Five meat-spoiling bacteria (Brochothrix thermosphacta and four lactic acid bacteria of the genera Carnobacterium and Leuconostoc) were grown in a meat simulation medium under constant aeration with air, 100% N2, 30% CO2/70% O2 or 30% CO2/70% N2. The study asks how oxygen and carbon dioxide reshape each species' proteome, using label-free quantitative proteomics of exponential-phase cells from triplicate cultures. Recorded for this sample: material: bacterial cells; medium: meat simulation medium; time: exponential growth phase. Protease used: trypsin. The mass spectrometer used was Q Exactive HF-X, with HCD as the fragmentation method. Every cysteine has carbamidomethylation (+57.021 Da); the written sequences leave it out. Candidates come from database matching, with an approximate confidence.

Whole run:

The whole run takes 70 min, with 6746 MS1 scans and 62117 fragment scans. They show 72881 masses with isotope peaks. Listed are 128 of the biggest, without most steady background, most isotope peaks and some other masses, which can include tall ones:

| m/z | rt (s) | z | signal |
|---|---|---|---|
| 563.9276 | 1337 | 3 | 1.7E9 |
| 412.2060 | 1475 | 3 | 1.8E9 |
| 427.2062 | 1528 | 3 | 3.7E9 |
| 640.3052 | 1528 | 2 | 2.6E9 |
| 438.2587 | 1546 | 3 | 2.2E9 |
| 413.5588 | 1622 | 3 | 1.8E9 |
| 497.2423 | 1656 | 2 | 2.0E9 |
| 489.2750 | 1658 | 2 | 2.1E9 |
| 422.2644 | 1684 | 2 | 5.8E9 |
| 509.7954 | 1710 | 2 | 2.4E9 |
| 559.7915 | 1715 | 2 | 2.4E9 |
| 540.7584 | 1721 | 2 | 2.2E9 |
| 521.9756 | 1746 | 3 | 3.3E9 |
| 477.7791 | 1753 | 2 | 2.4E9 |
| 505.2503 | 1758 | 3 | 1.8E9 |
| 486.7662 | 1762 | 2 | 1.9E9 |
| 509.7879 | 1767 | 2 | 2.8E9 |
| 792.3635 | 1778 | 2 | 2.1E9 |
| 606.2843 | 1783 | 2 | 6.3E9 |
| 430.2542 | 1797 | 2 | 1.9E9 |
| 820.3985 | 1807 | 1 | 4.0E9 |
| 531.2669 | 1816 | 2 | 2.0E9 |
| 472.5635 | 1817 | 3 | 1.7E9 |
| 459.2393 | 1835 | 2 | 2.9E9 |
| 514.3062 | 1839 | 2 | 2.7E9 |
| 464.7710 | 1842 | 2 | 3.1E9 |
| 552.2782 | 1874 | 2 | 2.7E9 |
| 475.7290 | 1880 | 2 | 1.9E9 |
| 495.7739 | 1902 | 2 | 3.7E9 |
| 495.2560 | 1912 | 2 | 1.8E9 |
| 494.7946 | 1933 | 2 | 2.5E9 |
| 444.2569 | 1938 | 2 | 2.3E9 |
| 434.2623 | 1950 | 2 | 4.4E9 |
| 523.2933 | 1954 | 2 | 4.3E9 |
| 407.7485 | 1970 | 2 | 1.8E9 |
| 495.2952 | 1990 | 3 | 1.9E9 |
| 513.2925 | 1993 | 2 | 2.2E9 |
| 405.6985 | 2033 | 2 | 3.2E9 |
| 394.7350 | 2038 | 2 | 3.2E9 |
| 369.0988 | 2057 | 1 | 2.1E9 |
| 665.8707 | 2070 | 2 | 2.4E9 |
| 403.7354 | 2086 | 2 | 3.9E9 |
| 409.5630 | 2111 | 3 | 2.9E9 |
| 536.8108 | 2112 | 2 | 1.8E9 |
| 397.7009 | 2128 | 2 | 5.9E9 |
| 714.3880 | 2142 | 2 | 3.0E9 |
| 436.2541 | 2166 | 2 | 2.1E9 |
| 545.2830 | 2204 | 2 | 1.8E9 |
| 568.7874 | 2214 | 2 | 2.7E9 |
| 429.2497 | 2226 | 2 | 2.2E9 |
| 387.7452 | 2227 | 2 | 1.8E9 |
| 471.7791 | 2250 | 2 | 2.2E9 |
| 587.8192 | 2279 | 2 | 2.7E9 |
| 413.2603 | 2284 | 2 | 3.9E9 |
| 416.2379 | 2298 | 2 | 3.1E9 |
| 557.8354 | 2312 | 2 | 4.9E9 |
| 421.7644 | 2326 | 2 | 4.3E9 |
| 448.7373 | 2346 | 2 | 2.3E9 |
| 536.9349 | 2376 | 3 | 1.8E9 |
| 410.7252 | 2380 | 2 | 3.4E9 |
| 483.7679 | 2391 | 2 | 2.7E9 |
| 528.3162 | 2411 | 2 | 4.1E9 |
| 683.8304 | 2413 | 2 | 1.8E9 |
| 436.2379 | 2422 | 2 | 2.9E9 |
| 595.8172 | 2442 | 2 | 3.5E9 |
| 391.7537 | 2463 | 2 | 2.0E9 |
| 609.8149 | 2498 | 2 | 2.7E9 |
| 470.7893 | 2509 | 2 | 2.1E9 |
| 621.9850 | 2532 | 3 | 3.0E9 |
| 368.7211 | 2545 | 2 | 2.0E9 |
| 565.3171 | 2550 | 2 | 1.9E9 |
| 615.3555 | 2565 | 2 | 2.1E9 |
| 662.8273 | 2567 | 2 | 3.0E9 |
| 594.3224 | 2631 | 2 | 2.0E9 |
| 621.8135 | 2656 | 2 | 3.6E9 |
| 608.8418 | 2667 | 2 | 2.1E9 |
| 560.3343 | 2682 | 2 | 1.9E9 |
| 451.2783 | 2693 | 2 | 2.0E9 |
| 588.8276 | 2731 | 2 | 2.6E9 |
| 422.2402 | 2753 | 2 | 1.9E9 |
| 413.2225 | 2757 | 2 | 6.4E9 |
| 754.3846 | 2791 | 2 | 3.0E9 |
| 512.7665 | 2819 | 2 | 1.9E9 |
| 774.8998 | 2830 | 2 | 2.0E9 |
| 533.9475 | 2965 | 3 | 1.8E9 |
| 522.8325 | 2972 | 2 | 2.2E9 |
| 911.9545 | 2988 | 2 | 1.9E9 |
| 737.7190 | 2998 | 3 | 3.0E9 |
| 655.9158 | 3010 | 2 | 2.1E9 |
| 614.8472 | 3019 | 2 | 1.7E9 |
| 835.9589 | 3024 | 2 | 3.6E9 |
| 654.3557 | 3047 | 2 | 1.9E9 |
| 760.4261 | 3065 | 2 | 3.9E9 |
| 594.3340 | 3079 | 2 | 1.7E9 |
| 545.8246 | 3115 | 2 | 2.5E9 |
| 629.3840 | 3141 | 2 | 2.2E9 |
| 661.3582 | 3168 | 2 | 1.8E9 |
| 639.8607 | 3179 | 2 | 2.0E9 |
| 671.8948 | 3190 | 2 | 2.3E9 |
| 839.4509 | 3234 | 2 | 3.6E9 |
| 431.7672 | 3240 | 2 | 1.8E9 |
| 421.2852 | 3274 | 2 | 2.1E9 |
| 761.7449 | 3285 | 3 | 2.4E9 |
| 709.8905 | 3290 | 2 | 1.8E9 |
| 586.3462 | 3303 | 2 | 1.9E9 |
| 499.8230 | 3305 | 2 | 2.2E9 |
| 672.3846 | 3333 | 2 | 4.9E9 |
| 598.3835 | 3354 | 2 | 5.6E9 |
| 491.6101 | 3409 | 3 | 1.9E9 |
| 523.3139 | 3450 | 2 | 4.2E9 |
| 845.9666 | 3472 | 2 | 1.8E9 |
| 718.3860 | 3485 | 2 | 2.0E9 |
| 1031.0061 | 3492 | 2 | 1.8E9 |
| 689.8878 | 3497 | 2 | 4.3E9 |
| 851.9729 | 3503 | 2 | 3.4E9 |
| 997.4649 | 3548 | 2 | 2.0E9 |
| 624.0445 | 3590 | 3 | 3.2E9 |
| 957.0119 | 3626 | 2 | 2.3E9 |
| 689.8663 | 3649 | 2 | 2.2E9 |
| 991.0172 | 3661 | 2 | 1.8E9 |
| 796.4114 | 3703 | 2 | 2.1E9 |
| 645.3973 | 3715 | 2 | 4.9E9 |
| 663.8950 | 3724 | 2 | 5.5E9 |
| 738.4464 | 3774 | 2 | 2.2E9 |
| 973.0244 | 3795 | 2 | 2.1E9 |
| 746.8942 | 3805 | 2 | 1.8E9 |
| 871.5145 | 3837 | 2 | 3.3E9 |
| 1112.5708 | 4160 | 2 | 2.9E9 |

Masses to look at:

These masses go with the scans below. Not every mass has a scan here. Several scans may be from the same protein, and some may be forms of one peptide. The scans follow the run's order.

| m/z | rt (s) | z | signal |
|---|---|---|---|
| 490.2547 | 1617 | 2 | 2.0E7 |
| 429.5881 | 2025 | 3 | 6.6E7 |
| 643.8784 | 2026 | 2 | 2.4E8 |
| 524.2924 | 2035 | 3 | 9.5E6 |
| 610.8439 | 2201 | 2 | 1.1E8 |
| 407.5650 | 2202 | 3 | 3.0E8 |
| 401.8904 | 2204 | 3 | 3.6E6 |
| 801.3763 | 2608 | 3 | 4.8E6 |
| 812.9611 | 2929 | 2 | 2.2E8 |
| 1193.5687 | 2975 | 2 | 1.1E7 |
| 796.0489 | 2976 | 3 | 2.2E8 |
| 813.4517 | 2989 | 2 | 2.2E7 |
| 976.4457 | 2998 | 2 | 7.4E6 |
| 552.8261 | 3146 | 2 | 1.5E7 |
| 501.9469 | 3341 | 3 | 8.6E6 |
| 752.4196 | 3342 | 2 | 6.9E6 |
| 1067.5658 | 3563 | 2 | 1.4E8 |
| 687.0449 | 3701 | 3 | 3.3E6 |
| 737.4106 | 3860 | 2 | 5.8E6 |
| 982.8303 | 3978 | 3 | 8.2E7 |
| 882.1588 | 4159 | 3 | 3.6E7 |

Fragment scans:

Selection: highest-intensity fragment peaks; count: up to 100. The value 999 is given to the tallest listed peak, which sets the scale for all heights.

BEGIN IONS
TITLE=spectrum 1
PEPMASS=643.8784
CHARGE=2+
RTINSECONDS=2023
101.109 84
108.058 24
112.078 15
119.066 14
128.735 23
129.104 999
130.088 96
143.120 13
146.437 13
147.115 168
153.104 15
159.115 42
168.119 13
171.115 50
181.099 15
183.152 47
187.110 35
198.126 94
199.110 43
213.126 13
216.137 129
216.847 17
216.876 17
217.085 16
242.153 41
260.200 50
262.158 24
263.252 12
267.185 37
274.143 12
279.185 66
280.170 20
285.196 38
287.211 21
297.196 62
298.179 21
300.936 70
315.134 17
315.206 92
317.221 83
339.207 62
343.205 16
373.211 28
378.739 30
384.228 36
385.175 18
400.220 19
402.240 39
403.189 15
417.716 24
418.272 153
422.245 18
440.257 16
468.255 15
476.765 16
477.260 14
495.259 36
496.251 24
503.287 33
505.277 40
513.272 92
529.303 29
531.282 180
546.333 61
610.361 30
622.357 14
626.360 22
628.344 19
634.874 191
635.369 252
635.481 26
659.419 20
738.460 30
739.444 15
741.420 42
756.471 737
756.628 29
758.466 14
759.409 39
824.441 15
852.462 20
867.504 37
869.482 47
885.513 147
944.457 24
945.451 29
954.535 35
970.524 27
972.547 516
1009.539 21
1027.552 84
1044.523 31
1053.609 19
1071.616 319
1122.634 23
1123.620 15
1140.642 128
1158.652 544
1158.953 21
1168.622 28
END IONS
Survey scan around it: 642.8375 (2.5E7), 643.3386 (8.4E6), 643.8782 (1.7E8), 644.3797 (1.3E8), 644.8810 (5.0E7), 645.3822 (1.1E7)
Best match: KSVSEPLQTGLK
Conf.: confident
Close rivals: none in contention
From: ATP synthase subunit alpha (atpA, A0A2R7ZYM2)
Ion assignments: 101.109 a1+, 129.104 y1-H2O+, 130.088 y1-NH3+, 143.120 int. GL-CO, 147.115 y1+, 159.115 int. SV-CO, 171.115 int. GL, 187.110 int. SV, 198.126 b2-H2O+, 199.110 b2-NH3+, 216.137 b2+, 217.085 int. SE, 242.153 int. LQ, 260.200 y2+, 274.143 int. SVS, 287.211 a3+, 297.196 b3-H2O+, 298.179 b3-NH3+, 315.206 b3+, 317.221 y3+, 339.207 int. PLQ, 378.739 y7++, 384.228 b4-H2O+, 400.220 int. LQTG, 402.240 b4+, 403.189 int. SVSE, 418.272 y4+, 440.257 int. PLQT, 476.765 b9-H2O++, 477.260 b9-NH3++, 503.287 a5+, 505.277 b10-H2O++, 513.272 b5-H2O+, 529.303 y5-NH3+, 531.282 b5+, 546.333 y5+, 610.361 int. PLQTGL, 628.344 b6+, 634.874 prec-H2O++, 635.369 prec-NH3++, 659.419 y6+, 738.460 y7-H2O+, 739.444 y7-NH3+, 741.420 b7+, 756.471 y7+, 852.462 b8-NH3+, 867.504 y8-H2O+, 869.482 b8+, 885.513 y8+, 954.535 y9-H2O+, 970.524 b9+, 972.547 y9+, 1009.539 b10-H2O+, 1027.552 b10+, 1053.609 y10-H2O+, 1071.616 y10+, 1122.634 b11-H2O+, 1123.620 b11-NH3+, 1140.642 b11+, 1158.652 y11+

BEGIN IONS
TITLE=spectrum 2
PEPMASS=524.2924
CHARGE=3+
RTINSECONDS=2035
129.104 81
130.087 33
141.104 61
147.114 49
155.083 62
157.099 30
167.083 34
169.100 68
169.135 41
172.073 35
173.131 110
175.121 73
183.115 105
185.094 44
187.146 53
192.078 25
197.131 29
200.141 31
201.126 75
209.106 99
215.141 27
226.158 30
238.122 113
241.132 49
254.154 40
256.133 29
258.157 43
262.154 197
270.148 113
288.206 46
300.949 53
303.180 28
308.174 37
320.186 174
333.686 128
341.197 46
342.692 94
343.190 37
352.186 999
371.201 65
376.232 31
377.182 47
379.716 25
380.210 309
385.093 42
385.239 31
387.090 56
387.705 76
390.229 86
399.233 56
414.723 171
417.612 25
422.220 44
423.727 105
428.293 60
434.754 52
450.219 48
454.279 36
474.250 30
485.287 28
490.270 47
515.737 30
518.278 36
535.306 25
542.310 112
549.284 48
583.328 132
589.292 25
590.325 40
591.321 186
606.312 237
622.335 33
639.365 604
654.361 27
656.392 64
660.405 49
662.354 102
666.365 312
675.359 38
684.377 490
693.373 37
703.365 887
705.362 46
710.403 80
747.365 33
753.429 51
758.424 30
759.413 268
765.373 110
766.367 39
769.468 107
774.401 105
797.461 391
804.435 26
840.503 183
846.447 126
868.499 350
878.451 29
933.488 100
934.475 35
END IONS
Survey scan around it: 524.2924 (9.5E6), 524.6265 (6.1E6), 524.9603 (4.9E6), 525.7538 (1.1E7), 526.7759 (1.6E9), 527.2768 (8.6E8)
Best match: TRPVETLAPGVM[Oxidation]QR
Conf.: confident
Close rivals: none in contention
From: ATP synthase subunit alpha (atpA, A0A2R7ZYM2)
Ion assignments: 129.104 int. GV-CO, 141.104 int. AP-CO, 155.083 int. PG, 157.099 int. GV, 169.100 int. AP, 169.135 int. PV-CO, 175.121 y1+, 187.146 int. TL-CO, 197.131 int. PV, 215.141 int. TL, 241.132 b2-NH3+, 254.154 int. PGV, 258.157 b2+, 303.180 y2+, 320.186 y6-CH4SO++, 333.686 b6-H2O++, 342.692 b6++, 352.186 y6++, 387.705 y7++, 390.229 b7-H2O++, 399.233 b7++, 434.754 b8++, 450.219 y3+, 454.279 b4+, 485.287 y4-CH4SO+, 542.310 y5-CH4SO+, 549.284 y4+, 583.328 b5+, 606.312 y5+, 639.365 y6-CH4SO+, 666.365 b6-H2O+, 684.377 b6+, 703.365 y6+, 710.403 y7-CH4SO+, 769.468 a7+, 774.401 y7+, 797.461 b7+, 840.503 a8+, 868.499 b8+

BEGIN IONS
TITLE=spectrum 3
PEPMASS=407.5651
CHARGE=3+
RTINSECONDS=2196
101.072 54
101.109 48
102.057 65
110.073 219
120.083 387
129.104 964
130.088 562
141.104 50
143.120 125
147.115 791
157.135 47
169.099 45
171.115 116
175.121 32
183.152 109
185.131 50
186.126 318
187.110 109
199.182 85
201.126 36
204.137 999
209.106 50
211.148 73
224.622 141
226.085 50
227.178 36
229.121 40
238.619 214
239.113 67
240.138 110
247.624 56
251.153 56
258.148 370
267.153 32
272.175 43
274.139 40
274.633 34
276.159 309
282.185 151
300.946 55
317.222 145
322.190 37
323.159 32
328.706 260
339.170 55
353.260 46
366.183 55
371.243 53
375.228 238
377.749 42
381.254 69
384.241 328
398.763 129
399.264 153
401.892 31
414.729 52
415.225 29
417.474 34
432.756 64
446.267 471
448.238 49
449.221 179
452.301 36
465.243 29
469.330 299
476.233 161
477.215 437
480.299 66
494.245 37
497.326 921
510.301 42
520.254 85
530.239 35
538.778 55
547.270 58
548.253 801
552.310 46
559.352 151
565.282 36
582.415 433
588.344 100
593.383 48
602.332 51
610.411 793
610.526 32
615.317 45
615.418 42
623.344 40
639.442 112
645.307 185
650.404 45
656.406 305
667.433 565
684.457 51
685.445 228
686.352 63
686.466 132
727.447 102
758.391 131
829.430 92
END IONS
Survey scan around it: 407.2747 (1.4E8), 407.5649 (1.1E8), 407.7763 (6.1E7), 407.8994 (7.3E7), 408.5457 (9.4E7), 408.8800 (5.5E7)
Best match: QDLHAPLAVEK
Conf.: confident
Close rivals: none in contention
From: ATP synthase subunit alpha (atpA, A0A2R7ZYM2)
Ion assignments: 101.072 a1+, 101.109 Imm-K, 102.057 Imm-E, 110.073 Imm-H, 129.104 y1-H2O+, 130.088 y1-NH3+, 147.115 y1+, 226.085 b2-H2O+, 238.619 b4-H2O++, 239.113 b4-NH3++, 247.624 b4++, 258.148 y2-H2O+, 274.139 b5-H2O++, 274.633 b5-NH3++, 276.159 y2+, 282.185 int. APL, 322.190 int. LHA, 323.159 b6-NH3++, 328.706 y6++, 339.170 b3-H2O+, 366.183 int. DLH, 375.228 y3+, 381.254 int. PLAV, 401.892 prec-NH3+++, 414.729 b8-H2O++, 432.756 y8++, 446.267 y4+, 476.233 b4-H2O+, 477.215 b4-NH3+, 494.245 b4+, 510.301 int. PLAVE, 547.270 b5-H2O+, 548.253 b5-NH3+, 559.352 y5+, 565.282 b5+, 645.307 b6-NH3+, 656.406 y6+, 727.447 y7+, 758.391 b7-NH3+, 829.430 b8-NH3+

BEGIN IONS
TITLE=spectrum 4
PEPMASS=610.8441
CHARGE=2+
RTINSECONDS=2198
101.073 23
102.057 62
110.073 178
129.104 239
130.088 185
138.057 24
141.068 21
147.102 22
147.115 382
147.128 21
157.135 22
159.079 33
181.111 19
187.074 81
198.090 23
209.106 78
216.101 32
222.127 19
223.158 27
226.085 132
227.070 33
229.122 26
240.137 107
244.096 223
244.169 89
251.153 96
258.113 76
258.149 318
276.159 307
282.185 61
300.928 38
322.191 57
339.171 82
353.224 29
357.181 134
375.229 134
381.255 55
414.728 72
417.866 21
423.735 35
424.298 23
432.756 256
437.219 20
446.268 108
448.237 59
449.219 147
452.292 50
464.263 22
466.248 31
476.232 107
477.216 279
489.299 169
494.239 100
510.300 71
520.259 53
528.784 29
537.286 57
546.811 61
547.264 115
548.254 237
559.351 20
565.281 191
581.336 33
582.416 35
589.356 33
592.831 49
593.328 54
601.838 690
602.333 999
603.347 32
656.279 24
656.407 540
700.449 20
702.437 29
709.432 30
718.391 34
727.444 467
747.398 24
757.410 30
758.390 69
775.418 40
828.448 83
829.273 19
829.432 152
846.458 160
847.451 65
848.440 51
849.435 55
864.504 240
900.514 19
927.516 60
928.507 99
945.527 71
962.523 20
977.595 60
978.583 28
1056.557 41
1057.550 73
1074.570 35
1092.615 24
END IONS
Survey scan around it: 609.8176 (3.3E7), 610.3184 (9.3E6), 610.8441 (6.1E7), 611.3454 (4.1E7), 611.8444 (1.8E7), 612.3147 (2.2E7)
The same neutral mass as scan 3, at another charge and at about the same time. Recurring here: that scan's y1+, y2+, y3+, y4+, y5+, y6+, y7+ and y8++.
Best match: QDLHAPLAVEK
Conf.: confident
Close rivals: none in contention
From: ATP synthase subunit alpha (atpA, A0A2R7ZYM2)
Ion assignments: 101.073 a1+, 102.057 Imm-E, 110.073 Imm-H, 129.104 y1-H2O+, 130.088 y1-NH3+, 147.115 y1+, 181.111 int. HA-CO, 209.106 int. HA, 216.101 a2+, 223.158 int. LH-CO, 226.085 b2-H2O+, 227.070 b2-NH3+, 229.122 int. DL, 244.096 b2+, 251.153 int. LH, 258.149 y2-H2O+, 276.159 y2+, 282.185 int. APL, 322.191 int. LHA, 339.171 b3-H2O+, 353.224 int. APLA, 357.181 b3+, 375.229 y3+, 381.255 int. PLAV, 414.728 b8-H2O++, 423.735 b8++, 432.756 y8++, 437.219 int. DLHA, 446.268 y4+, 464.263 b9-H2O++, 466.248 a4+, 476.232 b4-H2O+, 477.216 b4-NH3+, 489.299 y9++, 494.239 b4+, 510.300 int. PLAVE, 528.784 b10-H2O++, 537.286 a5+, 546.811 y10++, 547.264 b5-H2O+, 548.254 b5-NH3+, 559.351 y5+, 565.281 b5+, 601.838 prec-H2O++, 602.333 prec-NH3++, 656.407 y6+, 709.432 y7-H2O+, 727.444 y7+, 757.410 b7-H2O+, 758.390 b7-NH3+, 775.418 b7+, 828.448 b8-H2O+, 829.432 b8-NH3+, 846.458 b8+, 864.504 y8+, 927.516 b9-H2O+, 928.507 b9-NH3+, 945.527 b9+, 977.595 y9+, 1056.557 b10-H2O+, 1057.550 b10-NH3+, 1074.570 b10+, 1092.615 y10+

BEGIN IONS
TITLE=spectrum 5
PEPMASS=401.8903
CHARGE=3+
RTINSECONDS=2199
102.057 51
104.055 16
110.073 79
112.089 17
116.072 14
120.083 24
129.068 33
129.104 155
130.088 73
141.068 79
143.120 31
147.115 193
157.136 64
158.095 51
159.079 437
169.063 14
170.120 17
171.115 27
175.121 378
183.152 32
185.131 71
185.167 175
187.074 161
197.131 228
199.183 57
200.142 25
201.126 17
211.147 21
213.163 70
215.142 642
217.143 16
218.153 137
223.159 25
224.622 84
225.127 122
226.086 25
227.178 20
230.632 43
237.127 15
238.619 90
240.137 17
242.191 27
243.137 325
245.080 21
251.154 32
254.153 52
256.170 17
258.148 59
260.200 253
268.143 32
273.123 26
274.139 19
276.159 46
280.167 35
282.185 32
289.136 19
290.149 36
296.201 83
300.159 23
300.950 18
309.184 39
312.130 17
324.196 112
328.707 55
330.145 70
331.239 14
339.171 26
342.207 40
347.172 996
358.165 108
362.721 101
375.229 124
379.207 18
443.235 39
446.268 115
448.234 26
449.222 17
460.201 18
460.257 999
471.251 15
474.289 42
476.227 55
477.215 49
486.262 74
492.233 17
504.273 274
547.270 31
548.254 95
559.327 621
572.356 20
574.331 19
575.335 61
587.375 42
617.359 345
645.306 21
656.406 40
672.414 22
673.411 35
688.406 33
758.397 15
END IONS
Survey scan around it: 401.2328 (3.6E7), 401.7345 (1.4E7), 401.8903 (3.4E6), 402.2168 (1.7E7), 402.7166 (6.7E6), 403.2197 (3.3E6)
Compared with scan 3, the neutral mass is about 17.02 Da lighter. Shared peaks include scan 3's y1+, y2+, y3+, y4+, y6+ and y6++. Moved by the same mass: that scan's b4+ to 477.215, b5+ to 548.254.
Best match: [Gln->pyro-Glu]-QDLHAPLAVEK
Conf.: probable
Close rivals: none in contention
From: ATP synthase subunit alpha (atpA, A0A2R7ZYM2)
Ion assignments: 102.057 Imm-E, 110.073 Imm-H, 129.104 y1-H2O+, 130.088 y1-NH3+, 147.115 y1+, 258.148 y2-H2O+, 276.159 y2+, 328.707 y6++, 375.229 y3+, 446.268 y4+, 449.222 a4+, 477.215 b4+, 548.254 b5+, 645.306 b6+, 656.406 y6+, 758.397 b7+

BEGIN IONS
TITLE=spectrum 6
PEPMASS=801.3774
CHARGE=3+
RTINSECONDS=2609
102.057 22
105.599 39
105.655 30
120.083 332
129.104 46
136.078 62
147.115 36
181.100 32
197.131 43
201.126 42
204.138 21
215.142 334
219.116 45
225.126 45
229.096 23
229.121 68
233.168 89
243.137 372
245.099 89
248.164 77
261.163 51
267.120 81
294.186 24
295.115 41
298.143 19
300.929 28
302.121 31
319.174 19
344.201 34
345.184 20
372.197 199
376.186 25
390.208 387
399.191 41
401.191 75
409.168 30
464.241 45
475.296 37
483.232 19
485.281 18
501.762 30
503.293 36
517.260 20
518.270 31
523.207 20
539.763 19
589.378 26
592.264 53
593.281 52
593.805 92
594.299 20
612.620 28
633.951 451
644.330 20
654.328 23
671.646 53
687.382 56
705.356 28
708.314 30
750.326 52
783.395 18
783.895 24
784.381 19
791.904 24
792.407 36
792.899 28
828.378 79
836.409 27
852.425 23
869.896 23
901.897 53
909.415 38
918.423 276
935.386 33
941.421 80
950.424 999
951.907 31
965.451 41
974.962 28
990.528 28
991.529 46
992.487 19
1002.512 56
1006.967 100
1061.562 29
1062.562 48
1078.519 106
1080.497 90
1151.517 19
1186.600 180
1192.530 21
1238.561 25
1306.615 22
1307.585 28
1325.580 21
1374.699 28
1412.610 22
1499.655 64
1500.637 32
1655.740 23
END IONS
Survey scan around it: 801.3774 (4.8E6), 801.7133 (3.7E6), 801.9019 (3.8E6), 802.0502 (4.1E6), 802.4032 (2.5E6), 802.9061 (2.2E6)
Best match: EIFLPM[Dioxidation]GVASSSADEKDESETK
Conf.: probable
Close rivals: none in contention
From: ATP synthase subunit alpha (atpA, A0A2R7ZYM2)
Ion assignments: 102.057 a1+, 120.083 Imm-F, 129.104 y1-H2O+, 147.115 y1+, 215.142 a2+, 225.126 b2-H2O+, 233.168 int. IF-CO, 243.137 b2+, 248.164 y2+, 261.163 int. IF, 345.184 int. VASS, 372.197 b3-H2O+, 390.208 b3+, 464.241 y4+, 475.296 a4+, 483.232 y8++, 485.281 b4-H2O+, 503.293 b4+, 593.281 y5+, 671.646 y19+++, 708.314 y6+, 836.409 y7+, 901.897 y17++, 941.421 y18-H2O++, 950.424 y18++, 965.451 y8+, 1006.967 y19++, 1080.497 y20++, 1151.517 y10+, 1238.561 y11+, 1307.585 y12-H2O+, 1325.580 y12+, 1412.610 y13+

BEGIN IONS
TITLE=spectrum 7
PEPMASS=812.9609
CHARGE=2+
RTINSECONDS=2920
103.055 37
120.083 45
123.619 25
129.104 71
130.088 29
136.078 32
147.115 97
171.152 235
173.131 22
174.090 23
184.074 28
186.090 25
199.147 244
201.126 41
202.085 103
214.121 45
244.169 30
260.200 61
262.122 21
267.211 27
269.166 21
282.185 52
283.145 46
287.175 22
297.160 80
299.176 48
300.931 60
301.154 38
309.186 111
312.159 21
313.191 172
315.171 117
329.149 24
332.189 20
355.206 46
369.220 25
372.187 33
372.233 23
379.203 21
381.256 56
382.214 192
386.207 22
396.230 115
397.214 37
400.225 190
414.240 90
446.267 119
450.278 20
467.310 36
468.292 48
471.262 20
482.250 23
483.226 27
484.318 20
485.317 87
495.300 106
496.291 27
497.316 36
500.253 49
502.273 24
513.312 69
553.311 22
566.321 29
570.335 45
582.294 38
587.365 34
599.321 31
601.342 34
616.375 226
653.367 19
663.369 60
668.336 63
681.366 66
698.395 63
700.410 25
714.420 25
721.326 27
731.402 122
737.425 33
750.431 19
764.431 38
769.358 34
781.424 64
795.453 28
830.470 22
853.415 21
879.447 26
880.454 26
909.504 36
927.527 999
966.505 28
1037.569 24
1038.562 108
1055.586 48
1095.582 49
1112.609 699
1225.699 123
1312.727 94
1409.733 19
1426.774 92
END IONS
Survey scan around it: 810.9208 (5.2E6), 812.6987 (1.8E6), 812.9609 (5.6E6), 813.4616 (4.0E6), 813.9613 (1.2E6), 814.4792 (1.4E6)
Best match: VVNSLGQPVDGLGEIK
Conf.: confident
Close rivals: none in contention
From: ATP synthase subunit alpha (atpA, A0A2R7ZYM2)
Ion assignments: 129.104 y1-H2O+, 130.088 y1-NH3+, 147.115 y1+, 171.152 a2+, 173.131 int. SL-CO, 174.090 int. NS-CO, 184.074 int. NS-H2O, 186.090 int. GQ, 199.147 b2+, 201.126 int. SL, 202.085 int. NS, 214.121 int. VN, 260.200 y2+, 283.145 int. GQP, 297.160 int. NSL-H2O, 299.176 int. LGQ, 301.154 int. VNS, 312.159 int. PVD, 313.191 b3+, 315.171 int. NSL, 382.214 b4-H2O+, 386.207 int. SLGQ, 396.230 int. LGQP, 400.225 b4+, 414.240 int. VNSL, 446.267 y4+, 485.317 a5+, 495.300 b5-H2O+, 513.312 b5+, 553.311 b6-NH3+, 570.335 b6+, 616.375 y6+, 681.366 b7-NH3+, 698.395 b7+, 731.402 y7+, 795.453 b8+, 830.470 y8+, 927.527 y9+, 1037.569 y10-H2O+, 1038.562 y10-NH3+, 1055.586 y10+, 1095.582 y11-NH3+, 1112.609 y11+, 1225.699 y12+, 1312.727 y13+, 1426.774 y14+

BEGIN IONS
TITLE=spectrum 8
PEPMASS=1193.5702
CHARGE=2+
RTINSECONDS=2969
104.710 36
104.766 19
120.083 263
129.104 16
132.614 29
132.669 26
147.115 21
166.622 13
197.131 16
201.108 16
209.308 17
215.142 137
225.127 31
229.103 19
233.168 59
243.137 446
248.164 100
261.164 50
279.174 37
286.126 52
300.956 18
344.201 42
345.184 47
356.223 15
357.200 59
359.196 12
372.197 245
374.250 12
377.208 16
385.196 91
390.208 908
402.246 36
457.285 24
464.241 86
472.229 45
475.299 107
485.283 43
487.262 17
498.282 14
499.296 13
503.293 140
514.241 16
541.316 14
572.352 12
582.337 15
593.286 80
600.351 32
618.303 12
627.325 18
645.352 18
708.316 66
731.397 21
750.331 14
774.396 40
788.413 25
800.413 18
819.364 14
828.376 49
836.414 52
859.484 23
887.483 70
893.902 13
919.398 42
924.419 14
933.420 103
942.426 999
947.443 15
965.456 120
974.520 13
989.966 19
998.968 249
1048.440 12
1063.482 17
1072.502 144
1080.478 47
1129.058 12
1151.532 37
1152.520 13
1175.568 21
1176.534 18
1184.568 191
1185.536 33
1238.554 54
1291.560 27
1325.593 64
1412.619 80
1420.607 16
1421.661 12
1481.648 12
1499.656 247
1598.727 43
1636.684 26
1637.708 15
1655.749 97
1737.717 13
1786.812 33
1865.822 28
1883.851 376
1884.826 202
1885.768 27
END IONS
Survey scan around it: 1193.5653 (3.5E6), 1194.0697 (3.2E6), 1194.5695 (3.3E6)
Against scan 6, this peptide measures about 15.98 Da lighter. Shared peaks include scan 6's y5+, y6+, y7+, y8+, y10+, y11+, y12+ and y13+. Moved by the same mass, divided by the ion's charge: that scan's y17++ to 893.902, y18++ to 942.426, y19++ to 998.968, y20++ to 1072.502.
Best match: EIFLPM[Oxidation]GVASSSADEKDESETK
Conf.: confident
Close rivals: none in contention
From: ATP synthase subunit alpha (atpA, A0A2R7ZYM2)
Ion assignments: 120.083 Imm-F, 129.104 y1-H2O+, 147.115 y1+, 215.142 a2+, 225.127 b2-H2O+, 233.168 int. IF-CO, 243.137 b2+, 248.164 y2+, 261.164 int. IF, 345.184 int. VASS, 359.196 y3-H2O+, 372.197 b3-H2O+, 374.250 int. IFL, 377.208 y3+, 390.208 b3+, 464.241 y4+, 472.229 int. PM[Oxidation]GVA, 475.299 a4+, 485.283 b4-H2O+, 503.293 b4+, 572.352 a5+, 582.337 b5-H2O+, 593.286 y5+, 600.351 b5+, 708.316 y6+, 836.414 y7+, 893.902 y17++, 933.420 y18-H2O++, 942.426 y18++, 947.443 y8-H2O+, 965.456 y8+, 974.520 b9+, 989.966 y19-H2O++, 998.968 y19++, 1072.502 y20++, 1080.478 y9+, 1151.532 y10+, 1184.568 prec-H2O++, 1238.554 y11+, 1325.593 y12+, 1412.619 y13+, 1865.822 y18-H2O+, 1883.851 y18+

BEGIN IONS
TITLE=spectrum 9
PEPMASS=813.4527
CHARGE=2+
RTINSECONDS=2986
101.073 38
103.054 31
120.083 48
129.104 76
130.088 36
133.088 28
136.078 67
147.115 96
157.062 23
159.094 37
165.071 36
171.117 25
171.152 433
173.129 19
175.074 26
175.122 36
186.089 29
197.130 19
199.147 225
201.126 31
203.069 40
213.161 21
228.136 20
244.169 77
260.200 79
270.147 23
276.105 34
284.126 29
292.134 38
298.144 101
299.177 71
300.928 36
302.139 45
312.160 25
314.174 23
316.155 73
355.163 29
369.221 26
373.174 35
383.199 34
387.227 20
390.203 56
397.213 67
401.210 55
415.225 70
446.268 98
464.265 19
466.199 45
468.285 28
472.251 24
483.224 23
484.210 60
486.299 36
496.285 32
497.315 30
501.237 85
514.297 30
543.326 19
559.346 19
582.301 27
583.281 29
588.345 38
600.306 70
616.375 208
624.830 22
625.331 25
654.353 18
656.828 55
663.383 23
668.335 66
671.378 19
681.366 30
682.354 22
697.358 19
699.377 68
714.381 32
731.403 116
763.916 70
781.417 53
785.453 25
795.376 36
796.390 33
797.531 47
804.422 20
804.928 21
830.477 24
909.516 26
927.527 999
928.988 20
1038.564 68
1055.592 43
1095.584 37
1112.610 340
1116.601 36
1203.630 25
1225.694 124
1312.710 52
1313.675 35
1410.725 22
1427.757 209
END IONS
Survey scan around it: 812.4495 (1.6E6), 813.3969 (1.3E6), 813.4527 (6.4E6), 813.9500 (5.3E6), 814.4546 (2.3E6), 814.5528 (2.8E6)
Against scan 7, this peptide measures about 0.98 Da heavier. Shared peaks include that scan's y4+, y6+, y7+, y8+, y9+, y10+, y11+ and y12+. Moved by the same mass: scan 7's b3+ to 314.174, b4+ to 401.210, b5+ to 514.297, b7+ to 699.377, y14+ to 1427.757.
Best match: VVN[Deamidated]SLGQPVDGLGEIK
Conf.: confident
Close rivals: none in contention
From: ATP synthase subunit alpha (atpA, A0A2R7ZYM2)
Ion assignments: 101.073 Imm-Q, 129.104 y1-H2O+, 130.088 y1-NH3+, 147.115 y1+, 171.117 int. LG, 171.152 a2+, 173.129 int. SL-CO, 175.074 int. N[Deamidated]S-CO, 186.089 int. GQ, 197.130 int. PV, 199.147 b2+, 201.126 int. SL, 203.069 int. N[Deamidated]S, 228.136 int. GLG, 260.200 y2+, 284.126 int. VN[Deamidated]S-H2O, 298.144 int. N[Deamidated]SL-H2O, 299.177 int. LGQ, 302.139 int. VN[Deamidated]S, 312.160 int. PVD, 314.174 b3+, 316.155 int. N[Deamidated]SL, 373.174 int. N[Deamidated]SLG, 383.199 b4-H2O+, 401.210 b4+, 415.225 int. VN[Deamidated]SL, 446.268 y4+, 464.265 y9++, 486.299 a5+, 496.285 b5-H2O+, 514.297 b5+, 616.375 y6+, 671.378 a7+, 681.366 b7-H2O+, 682.354 b7-NH3+, 699.377 b7+, 714.381 y14++, 731.403 y7+, 763.916 y15++, 830.477 y8+, 909.516 y9-H2O+, 927.527 y9+, 1038.564 y10-NH3+, 1055.592 y10+, 1095.584 y11-NH3+, 1112.610 y11+, 1225.694 y12+, 1410.725 y14-NH3+, 1427.757 y14+

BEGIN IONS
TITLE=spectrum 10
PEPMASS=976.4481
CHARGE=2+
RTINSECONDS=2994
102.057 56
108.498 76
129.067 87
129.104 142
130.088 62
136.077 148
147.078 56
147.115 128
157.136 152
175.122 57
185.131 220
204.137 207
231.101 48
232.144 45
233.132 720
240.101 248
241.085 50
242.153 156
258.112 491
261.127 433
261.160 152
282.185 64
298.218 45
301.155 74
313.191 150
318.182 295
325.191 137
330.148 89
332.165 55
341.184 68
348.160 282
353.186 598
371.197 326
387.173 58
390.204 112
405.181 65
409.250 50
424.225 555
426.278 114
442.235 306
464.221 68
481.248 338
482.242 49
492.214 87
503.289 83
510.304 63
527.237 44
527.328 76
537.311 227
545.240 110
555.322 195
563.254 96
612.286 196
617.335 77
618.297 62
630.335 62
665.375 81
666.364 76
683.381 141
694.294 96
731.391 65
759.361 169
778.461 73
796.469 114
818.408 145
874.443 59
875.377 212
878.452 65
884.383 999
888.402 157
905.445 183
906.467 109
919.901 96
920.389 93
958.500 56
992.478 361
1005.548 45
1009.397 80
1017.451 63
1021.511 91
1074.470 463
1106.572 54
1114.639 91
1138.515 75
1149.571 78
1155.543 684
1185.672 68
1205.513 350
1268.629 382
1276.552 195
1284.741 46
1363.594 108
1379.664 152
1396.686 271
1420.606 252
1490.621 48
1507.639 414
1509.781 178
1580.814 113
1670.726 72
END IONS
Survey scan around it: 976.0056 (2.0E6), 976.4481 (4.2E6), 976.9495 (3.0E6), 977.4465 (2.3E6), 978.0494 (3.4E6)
Best match: IAPYSGSAMGEEFMYNGK
Conf.: confident
Close rivals: none in contention
From: ATP synthase subunit alpha (atpA, A0A2R7ZYM2)
Ion assignments: 102.057 Imm-E, 129.104 y1-H2O+, 130.088 y1-NH3+, 136.077 Imm-Y, 147.115 y1+, 157.136 a2+, 185.131 b2+, 204.137 y2+, 282.185 b3+, 301.155 y3-NH3+, 318.182 y3+, 330.148 int. PYS-H2O, 332.165 int. APY, 348.160 int. PYS, 405.181 int. PYSG, 464.221 y4-NH3+, 481.248 y4+, 492.214 int. PYSGS, 563.254 int. PYSGSA, 612.286 y5+, 759.361 y6+, 875.377 y16-H2O++, 884.383 y16++, 888.402 y7+, 919.901 y17++, 1017.451 y8+, 1074.470 y9+, 1205.513 y10+, 1276.552 y11+, 1363.594 y12+, 1420.606 y13+, 1490.621 y14-NH3+, 1507.639 y14+

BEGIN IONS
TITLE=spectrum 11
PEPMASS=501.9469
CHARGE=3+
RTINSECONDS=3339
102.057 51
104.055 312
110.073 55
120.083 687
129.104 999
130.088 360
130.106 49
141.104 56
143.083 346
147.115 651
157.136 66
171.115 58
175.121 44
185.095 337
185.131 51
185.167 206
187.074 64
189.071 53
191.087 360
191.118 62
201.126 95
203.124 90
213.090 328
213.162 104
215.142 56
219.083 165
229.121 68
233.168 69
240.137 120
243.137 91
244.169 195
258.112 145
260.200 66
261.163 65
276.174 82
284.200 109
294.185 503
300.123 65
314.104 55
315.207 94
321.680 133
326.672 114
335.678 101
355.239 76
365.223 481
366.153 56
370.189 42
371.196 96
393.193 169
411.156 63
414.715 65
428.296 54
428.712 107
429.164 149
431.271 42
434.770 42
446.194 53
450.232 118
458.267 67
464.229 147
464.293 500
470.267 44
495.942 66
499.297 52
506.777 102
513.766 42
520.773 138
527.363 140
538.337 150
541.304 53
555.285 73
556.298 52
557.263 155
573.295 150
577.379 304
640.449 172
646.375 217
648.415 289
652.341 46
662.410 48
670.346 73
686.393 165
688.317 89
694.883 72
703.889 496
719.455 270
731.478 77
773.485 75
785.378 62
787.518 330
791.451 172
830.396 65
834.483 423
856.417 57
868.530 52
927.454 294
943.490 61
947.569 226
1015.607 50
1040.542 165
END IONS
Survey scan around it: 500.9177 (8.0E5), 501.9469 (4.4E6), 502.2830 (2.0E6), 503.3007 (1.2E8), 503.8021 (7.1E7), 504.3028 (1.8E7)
Best match: PDSEKLDAAIVAFK
Conf.: confident
Close rivals: none in contention
From: ATP synthase subunit alpha (atpA, A0A2R7ZYM2)
Ion assignments: 102.057 Imm-E, 120.083 Imm-F, 129.104 y1-H2O+, 130.088 y1-NH3+, 130.106 y1-H2O+ isotope, 143.083 int. AA, 147.115 y1+, 157.136 int. AI-CO, 171.115 int. VA, 185.095 a2+, 185.131 int. AI, 185.167 int. IV-CO, 187.074 int. DA, 201.126 int. LD-CO, 213.090 b2+, 213.162 int. IV, 229.121 int. LD, 258.112 int. DAA, 276.174 y2-H2O+, 284.200 int. AIV, 294.185 y2+, 300.123 b3+, 326.672 b6-H2O++, 335.678 b6++, 355.239 int. AAIV, 365.223 y3+, 371.196 int. LDAA, 393.193 b7++, 411.156 b4-H2O+, 428.712 b8++, 429.164 b4+, 431.271 int. IVAF, 458.267 int. SEKL, 464.229 b9++, 464.293 y4+, 495.942 prec-H2O+++, 520.773 b10++, 538.337 y10++, 557.263 b5+, 577.379 y5+, 646.375 y12++, 648.415 y6+, 652.341 b6-H2O+, 670.346 b6+, 694.883 y13-H2O++, 703.889 y13++, 719.455 y7+, 785.378 b7+, 834.483 y8+, 856.417 b8+, 927.454 b9+, 947.569 y9+, 1040.542 b10+

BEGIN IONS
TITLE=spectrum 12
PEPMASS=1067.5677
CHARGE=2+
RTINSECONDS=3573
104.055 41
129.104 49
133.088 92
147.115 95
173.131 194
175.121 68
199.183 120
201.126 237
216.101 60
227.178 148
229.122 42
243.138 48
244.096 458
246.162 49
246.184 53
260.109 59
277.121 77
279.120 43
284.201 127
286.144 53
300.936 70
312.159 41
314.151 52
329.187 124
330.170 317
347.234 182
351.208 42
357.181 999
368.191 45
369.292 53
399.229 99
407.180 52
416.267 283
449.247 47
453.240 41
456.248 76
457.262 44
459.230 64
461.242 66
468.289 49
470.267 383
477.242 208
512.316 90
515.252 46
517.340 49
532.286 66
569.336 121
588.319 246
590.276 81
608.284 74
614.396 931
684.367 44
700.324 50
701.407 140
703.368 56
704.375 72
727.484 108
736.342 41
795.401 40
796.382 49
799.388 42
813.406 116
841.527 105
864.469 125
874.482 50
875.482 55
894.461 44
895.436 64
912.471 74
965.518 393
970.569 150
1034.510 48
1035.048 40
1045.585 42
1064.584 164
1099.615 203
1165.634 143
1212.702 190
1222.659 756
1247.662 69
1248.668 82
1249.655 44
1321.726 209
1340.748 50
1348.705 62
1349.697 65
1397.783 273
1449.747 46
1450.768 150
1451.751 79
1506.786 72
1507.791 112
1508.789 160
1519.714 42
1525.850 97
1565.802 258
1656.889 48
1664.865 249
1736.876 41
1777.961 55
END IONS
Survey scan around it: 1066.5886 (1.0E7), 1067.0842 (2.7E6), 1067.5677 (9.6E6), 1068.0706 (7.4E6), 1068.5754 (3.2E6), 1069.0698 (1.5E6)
Best match: NELIVDEVGTVTYIGDGIAR
Conf.: confident
Close rivals: none in contention
From: ATP synthase subunit alpha (atpA, A0A2R7ZYM2)
Ion assignments: 173.131 int. TV-CO, 175.121 y1+, 199.183 int. LI-CO, 201.126 int. TV, 216.101 a2+, 227.178 int. LI, 229.122 int. EV, 243.138 int. EL, 244.096 b2+, 246.162 y2+, 286.144 int. EVG, 329.187 a3+, 357.181 b3+, 416.267 y4+, 453.240 b4-NH3+, 470.267 b4+, 569.336 b5+, 588.319 y6+, 684.367 b6+, 701.407 y7+, 795.401 b7-H2O+, 796.382 b7-NH3+, 813.406 b7+, 864.469 y8+, 894.461 b8-H2O+, 912.471 b8+, 965.518 y9+, 1064.584 y10+, 1165.634 y11+, 1222.659 y12+, 1321.726 y13+, 1450.768 y14+, 1565.802 y15+, 1664.865 y16+, 1777.961 y17+

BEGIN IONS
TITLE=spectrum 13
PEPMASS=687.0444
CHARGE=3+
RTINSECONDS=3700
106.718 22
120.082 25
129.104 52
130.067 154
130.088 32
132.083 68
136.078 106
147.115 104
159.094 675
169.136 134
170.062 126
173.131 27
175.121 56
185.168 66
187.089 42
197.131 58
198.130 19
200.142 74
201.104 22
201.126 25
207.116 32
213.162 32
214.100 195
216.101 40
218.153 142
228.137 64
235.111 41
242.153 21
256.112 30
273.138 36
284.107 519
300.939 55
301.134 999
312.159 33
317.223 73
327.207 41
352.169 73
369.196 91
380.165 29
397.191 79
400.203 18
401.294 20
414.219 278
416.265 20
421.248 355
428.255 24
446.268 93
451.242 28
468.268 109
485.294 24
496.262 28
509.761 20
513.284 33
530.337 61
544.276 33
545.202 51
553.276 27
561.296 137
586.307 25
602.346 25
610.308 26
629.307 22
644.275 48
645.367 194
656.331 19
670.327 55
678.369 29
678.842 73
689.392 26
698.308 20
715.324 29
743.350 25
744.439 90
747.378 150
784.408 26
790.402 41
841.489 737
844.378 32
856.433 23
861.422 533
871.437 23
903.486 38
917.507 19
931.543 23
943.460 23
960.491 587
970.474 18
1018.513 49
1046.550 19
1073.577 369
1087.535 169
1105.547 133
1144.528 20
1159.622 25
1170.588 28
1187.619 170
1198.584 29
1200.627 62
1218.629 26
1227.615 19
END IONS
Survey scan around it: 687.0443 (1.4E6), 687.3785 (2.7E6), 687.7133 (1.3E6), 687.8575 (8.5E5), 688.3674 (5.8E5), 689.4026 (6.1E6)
Best match: YALTHGFLDSIPVDEILR
Conf.: confident
Close rivals: none in contention
From: ATP synthase subunit alpha (atpA, A0A2R7ZYM2)
Ion assignments: 120.082 Imm-F, 136.078 Imm-Y, 175.121 y1+, 207.116 a2+, 235.111 b2+, 312.159 int. PVD, 401.294 y3+, 421.248 y7++, 509.761 b9++, 530.337 y4+, 544.276 b10-H2O++, 553.276 b10++, 586.307 b5+, 645.367 y5+, 744.439 y6+, 790.402 b7+, 841.489 y7+, 903.486 b8+, 1018.513 b9+, 1087.535 b10-H2O+, 1105.547 b10+, 1200.627 b11-H2O+, 1218.629 b11+

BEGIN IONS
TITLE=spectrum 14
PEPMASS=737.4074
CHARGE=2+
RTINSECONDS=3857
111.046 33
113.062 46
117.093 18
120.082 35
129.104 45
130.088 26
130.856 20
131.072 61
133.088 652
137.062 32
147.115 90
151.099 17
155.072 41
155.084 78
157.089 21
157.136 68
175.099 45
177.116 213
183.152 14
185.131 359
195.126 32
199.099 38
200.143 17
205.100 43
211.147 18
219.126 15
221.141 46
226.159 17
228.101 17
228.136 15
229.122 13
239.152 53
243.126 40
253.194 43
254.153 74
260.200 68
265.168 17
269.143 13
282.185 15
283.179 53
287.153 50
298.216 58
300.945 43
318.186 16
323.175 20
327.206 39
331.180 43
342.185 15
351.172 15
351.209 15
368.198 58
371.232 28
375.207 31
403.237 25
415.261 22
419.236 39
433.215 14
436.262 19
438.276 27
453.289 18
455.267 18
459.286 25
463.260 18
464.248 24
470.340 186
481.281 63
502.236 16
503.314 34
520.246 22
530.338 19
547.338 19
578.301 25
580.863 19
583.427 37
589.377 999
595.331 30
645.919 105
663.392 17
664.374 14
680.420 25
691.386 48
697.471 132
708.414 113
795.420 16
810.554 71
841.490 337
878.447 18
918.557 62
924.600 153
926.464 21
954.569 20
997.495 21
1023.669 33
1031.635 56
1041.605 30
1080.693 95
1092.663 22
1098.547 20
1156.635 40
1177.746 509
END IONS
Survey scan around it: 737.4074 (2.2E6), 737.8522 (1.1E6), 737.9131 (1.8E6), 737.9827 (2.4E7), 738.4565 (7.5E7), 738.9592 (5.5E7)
Compared with scan 13, this peptide measures about 585.31 Da lighter. The peaks in common include that scan's y4+ and y7+. Shifted by that mass: scan 13's b10+ to 520.246 (b5+ here).
Best match: GFLDSIPVDEILR
Conf.: possible
Close rivals: none in contention
From: ATP synthase subunit alpha (atpA, A0A2R7ZYM2), if the peptide is right
Ion assignments: 120.082 Imm-F, 205.100 b2+, 318.186 b3+, 433.215 b4+, 502.236 b5-H2O+, 520.246 b5+, 530.338 y4+, 841.490 y7+, 926.464 b9-H2O+, 954.569 y8+, 1041.605 y9+, 1156.635 y10+

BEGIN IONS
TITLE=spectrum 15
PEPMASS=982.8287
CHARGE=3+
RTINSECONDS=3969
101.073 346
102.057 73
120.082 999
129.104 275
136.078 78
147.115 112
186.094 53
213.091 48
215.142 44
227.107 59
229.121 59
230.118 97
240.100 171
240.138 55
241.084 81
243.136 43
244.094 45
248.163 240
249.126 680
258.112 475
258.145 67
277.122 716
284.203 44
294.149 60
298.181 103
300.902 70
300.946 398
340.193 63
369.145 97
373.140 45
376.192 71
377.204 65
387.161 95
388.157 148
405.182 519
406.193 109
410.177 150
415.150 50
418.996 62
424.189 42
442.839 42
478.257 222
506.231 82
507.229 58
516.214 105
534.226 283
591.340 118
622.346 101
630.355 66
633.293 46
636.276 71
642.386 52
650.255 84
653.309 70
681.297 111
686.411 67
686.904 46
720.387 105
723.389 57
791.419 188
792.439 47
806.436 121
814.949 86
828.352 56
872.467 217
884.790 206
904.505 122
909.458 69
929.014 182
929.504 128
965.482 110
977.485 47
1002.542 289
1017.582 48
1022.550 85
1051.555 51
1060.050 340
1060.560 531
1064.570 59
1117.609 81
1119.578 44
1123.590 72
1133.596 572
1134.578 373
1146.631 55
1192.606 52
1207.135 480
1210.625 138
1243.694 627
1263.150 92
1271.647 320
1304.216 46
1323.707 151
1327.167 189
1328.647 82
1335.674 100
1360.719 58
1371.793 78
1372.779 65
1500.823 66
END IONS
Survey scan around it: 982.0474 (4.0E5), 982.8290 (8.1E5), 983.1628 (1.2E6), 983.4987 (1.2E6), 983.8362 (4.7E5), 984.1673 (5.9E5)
Best match: FEQEFFDFLDQEKPEILAEITETK
Conf.: confident
Close rivals: none in contention
From: ATP synthase subunit alpha (atpA, A0A2R7ZYM2)
Ion assignments: 101.073 Imm-Q, 102.057 Imm-E, 120.082 Imm-F, 129.104 y1-H2O+, 147.115 y1+, 215.142 int. IT, 227.107 int. PE, 229.121 int. LD, 230.118 int. EQ-CO, 240.100 int. EQ-H2O, 243.136 int. EI, 244.094 int. DQ, 248.163 y2+, 249.126 a2+, 258.112 int. EQ, 277.122 b2+, 340.193 int. PEI, 373.140 int. DQE, 376.192 int. DFL, 377.204 y3+, 387.161 b3-H2O+, 388.157 b3-NH3+, 405.182 b3+, 410.177 int. FFD, 424.189 int. EFF, 478.257 y4+, 506.231 a4+, 516.214 b4-H2O+, 534.226 b4+, 591.340 y5+, 622.346 y11++, 681.297 b5+, 686.411 y12++, 720.387 y6+, 791.419 y7+, 806.436 y14-NH3++, 814.949 y14++, 828.352 b6+, 872.467 y15++, 904.505 y8+, 929.014 y16++, 1002.542 y17++, 1017.582 y9+, 1051.555 y18-NH3++, 1060.050 y18++, 1060.560 y18++ isotope, 1133.596 y19++, 1146.631 y10+, 1207.135 y20++, 1243.694 y11+, 1263.150 y21-NH3++, 1271.647 y21++, 1327.167 y22-NH3++, 1335.674 y22++, 1371.793 y12+, 1500.823 y13+

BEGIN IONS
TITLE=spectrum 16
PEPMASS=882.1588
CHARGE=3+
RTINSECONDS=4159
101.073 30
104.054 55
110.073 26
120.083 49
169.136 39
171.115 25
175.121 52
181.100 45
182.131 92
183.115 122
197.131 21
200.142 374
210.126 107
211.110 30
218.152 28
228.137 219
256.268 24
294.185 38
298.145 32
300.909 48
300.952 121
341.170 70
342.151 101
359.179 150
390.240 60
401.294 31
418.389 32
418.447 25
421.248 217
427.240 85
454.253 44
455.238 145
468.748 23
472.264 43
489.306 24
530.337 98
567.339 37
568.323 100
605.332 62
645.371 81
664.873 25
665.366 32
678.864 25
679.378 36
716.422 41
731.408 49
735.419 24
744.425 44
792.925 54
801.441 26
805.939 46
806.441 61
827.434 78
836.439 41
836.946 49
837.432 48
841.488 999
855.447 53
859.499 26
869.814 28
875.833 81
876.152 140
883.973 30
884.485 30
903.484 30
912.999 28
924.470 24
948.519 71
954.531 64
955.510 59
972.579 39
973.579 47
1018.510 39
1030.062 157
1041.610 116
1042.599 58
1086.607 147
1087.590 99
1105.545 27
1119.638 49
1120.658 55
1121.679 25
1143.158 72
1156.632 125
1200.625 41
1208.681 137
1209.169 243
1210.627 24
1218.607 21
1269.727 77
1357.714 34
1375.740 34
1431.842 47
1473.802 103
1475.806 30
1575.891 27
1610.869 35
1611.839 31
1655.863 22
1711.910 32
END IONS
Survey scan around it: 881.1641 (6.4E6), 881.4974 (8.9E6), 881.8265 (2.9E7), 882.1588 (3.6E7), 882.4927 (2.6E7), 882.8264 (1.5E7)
Best match: QVMILYALTHGFLDSIPVDEILR isolated at M+1
Conf.: confident
Close rivals: none in contention
From: ATP synthase subunit alpha (atpA, A0A2R7ZYM2)
Ion assignments: 101.073 a1+, 104.054 Imm-M, 110.073 Imm-H, 120.083 Imm-F, 169.136 int. PV-CO, 175.121 y1+, 197.131 int. PV, 200.142 a2+, 210.126 b2-H2O+, 211.110 b2-NH3+, 228.137 b2+, 341.170 b3-H2O+, 342.151 b3-NH3+, 359.179 b3+, 401.294 y3+, 421.248 y7++, 454.253 b4-H2O+, 455.238 b4-NH3+, 472.264 b4+, 530.337 y4+, 567.339 b5-H2O+, 568.323 b5-NH3+, 605.332 b11-H2O++, 645.371 y5+, 678.864 b12-H2O++, 735.419 b13-H2O++, 744.425 y6+, 792.925 b14-H2O++, 801.441 b7-H2O+, 805.939 y14++, 806.441 y14++ isotope, 836.439 b15-H2O++, 836.946 b15-NH3++, 841.488 y7+, 875.833 prec-H2O+++, 876.152 prec-NH3+++, 912.999 y16++, 948.519 y17++, 1030.062 y18++, 1041.610 y9+, 1086.607 y19++, 1143.158 y20++, 1156.632 y10+, 1208.681 y21++, 1210.627 b11-NH3+, 1269.727 y11+, 1357.714 b12-NH3+, 1473.802 y13+, 1610.869 y14+, 1711.910 y15+

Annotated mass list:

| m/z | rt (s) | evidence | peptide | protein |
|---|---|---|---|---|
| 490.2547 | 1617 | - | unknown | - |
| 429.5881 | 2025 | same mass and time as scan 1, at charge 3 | KSVSEPLQTGLK | atpA |
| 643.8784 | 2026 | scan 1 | KSVSEPLQTGLK | atpA |
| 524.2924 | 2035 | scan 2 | TRPVETLAPGVM[Oxidation]QR | atpA |
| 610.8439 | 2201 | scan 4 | QDLHAPLAVEK | atpA |
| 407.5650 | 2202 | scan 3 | QDLHAPLAVEK | atpA |
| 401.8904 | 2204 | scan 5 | [Gln->pyro-Glu]-QDLHAPLAVEK | atpA |
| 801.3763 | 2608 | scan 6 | EIFLPM[Dioxidation]GVASSSADEKDESETK | atpA |
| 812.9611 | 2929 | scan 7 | VVNSLGQPVDGLGEIK | atpA |
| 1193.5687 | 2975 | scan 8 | EIFLPM[Oxidation]GVASSSADEKDESETK | atpA |
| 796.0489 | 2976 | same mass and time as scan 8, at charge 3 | EIFLPM[Oxidation]GVASSSADEKDESETK | atpA |
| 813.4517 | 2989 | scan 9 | VVN[Deamidated]SLGQPVDGLGEIK | atpA |
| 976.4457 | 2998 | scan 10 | IAPYSGSAMGEEFMYNGK | atpA |
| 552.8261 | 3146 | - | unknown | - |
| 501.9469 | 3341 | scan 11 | PDSEKLDAAIVAFK | atpA |
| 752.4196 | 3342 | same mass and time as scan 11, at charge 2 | PDSEKLDAAIVAFK | atpA |
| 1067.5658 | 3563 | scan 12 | NELIVDEVGTVTYIGDGIAR | atpA |
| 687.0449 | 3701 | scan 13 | YALTHGFLDSIPVDEILR | atpA |
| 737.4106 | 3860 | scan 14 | GFLDSIPVDEILR (uncertain) | atpA, if the peptide is right |
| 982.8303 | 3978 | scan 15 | FEQEFFDFLDQEKPEILAEITETK | atpA |
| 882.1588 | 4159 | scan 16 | QVMILYALTHGFLDSIPVDEILR isolated at M+1 | atpA |

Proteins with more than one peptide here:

- Scans 1, 2, 3, 4, 5, 6, 7, 8, 9, 10, 11, 12, 13, 15 and 16: 11 peptides of ATP synthase subunit alpha (atpA, A0A2R7ZYM2). These scans cover residues 21-40, 107-122, 126-151, 237-254, 422-479 and 482-517 of its 517 residues. Scan 14 may belong here too.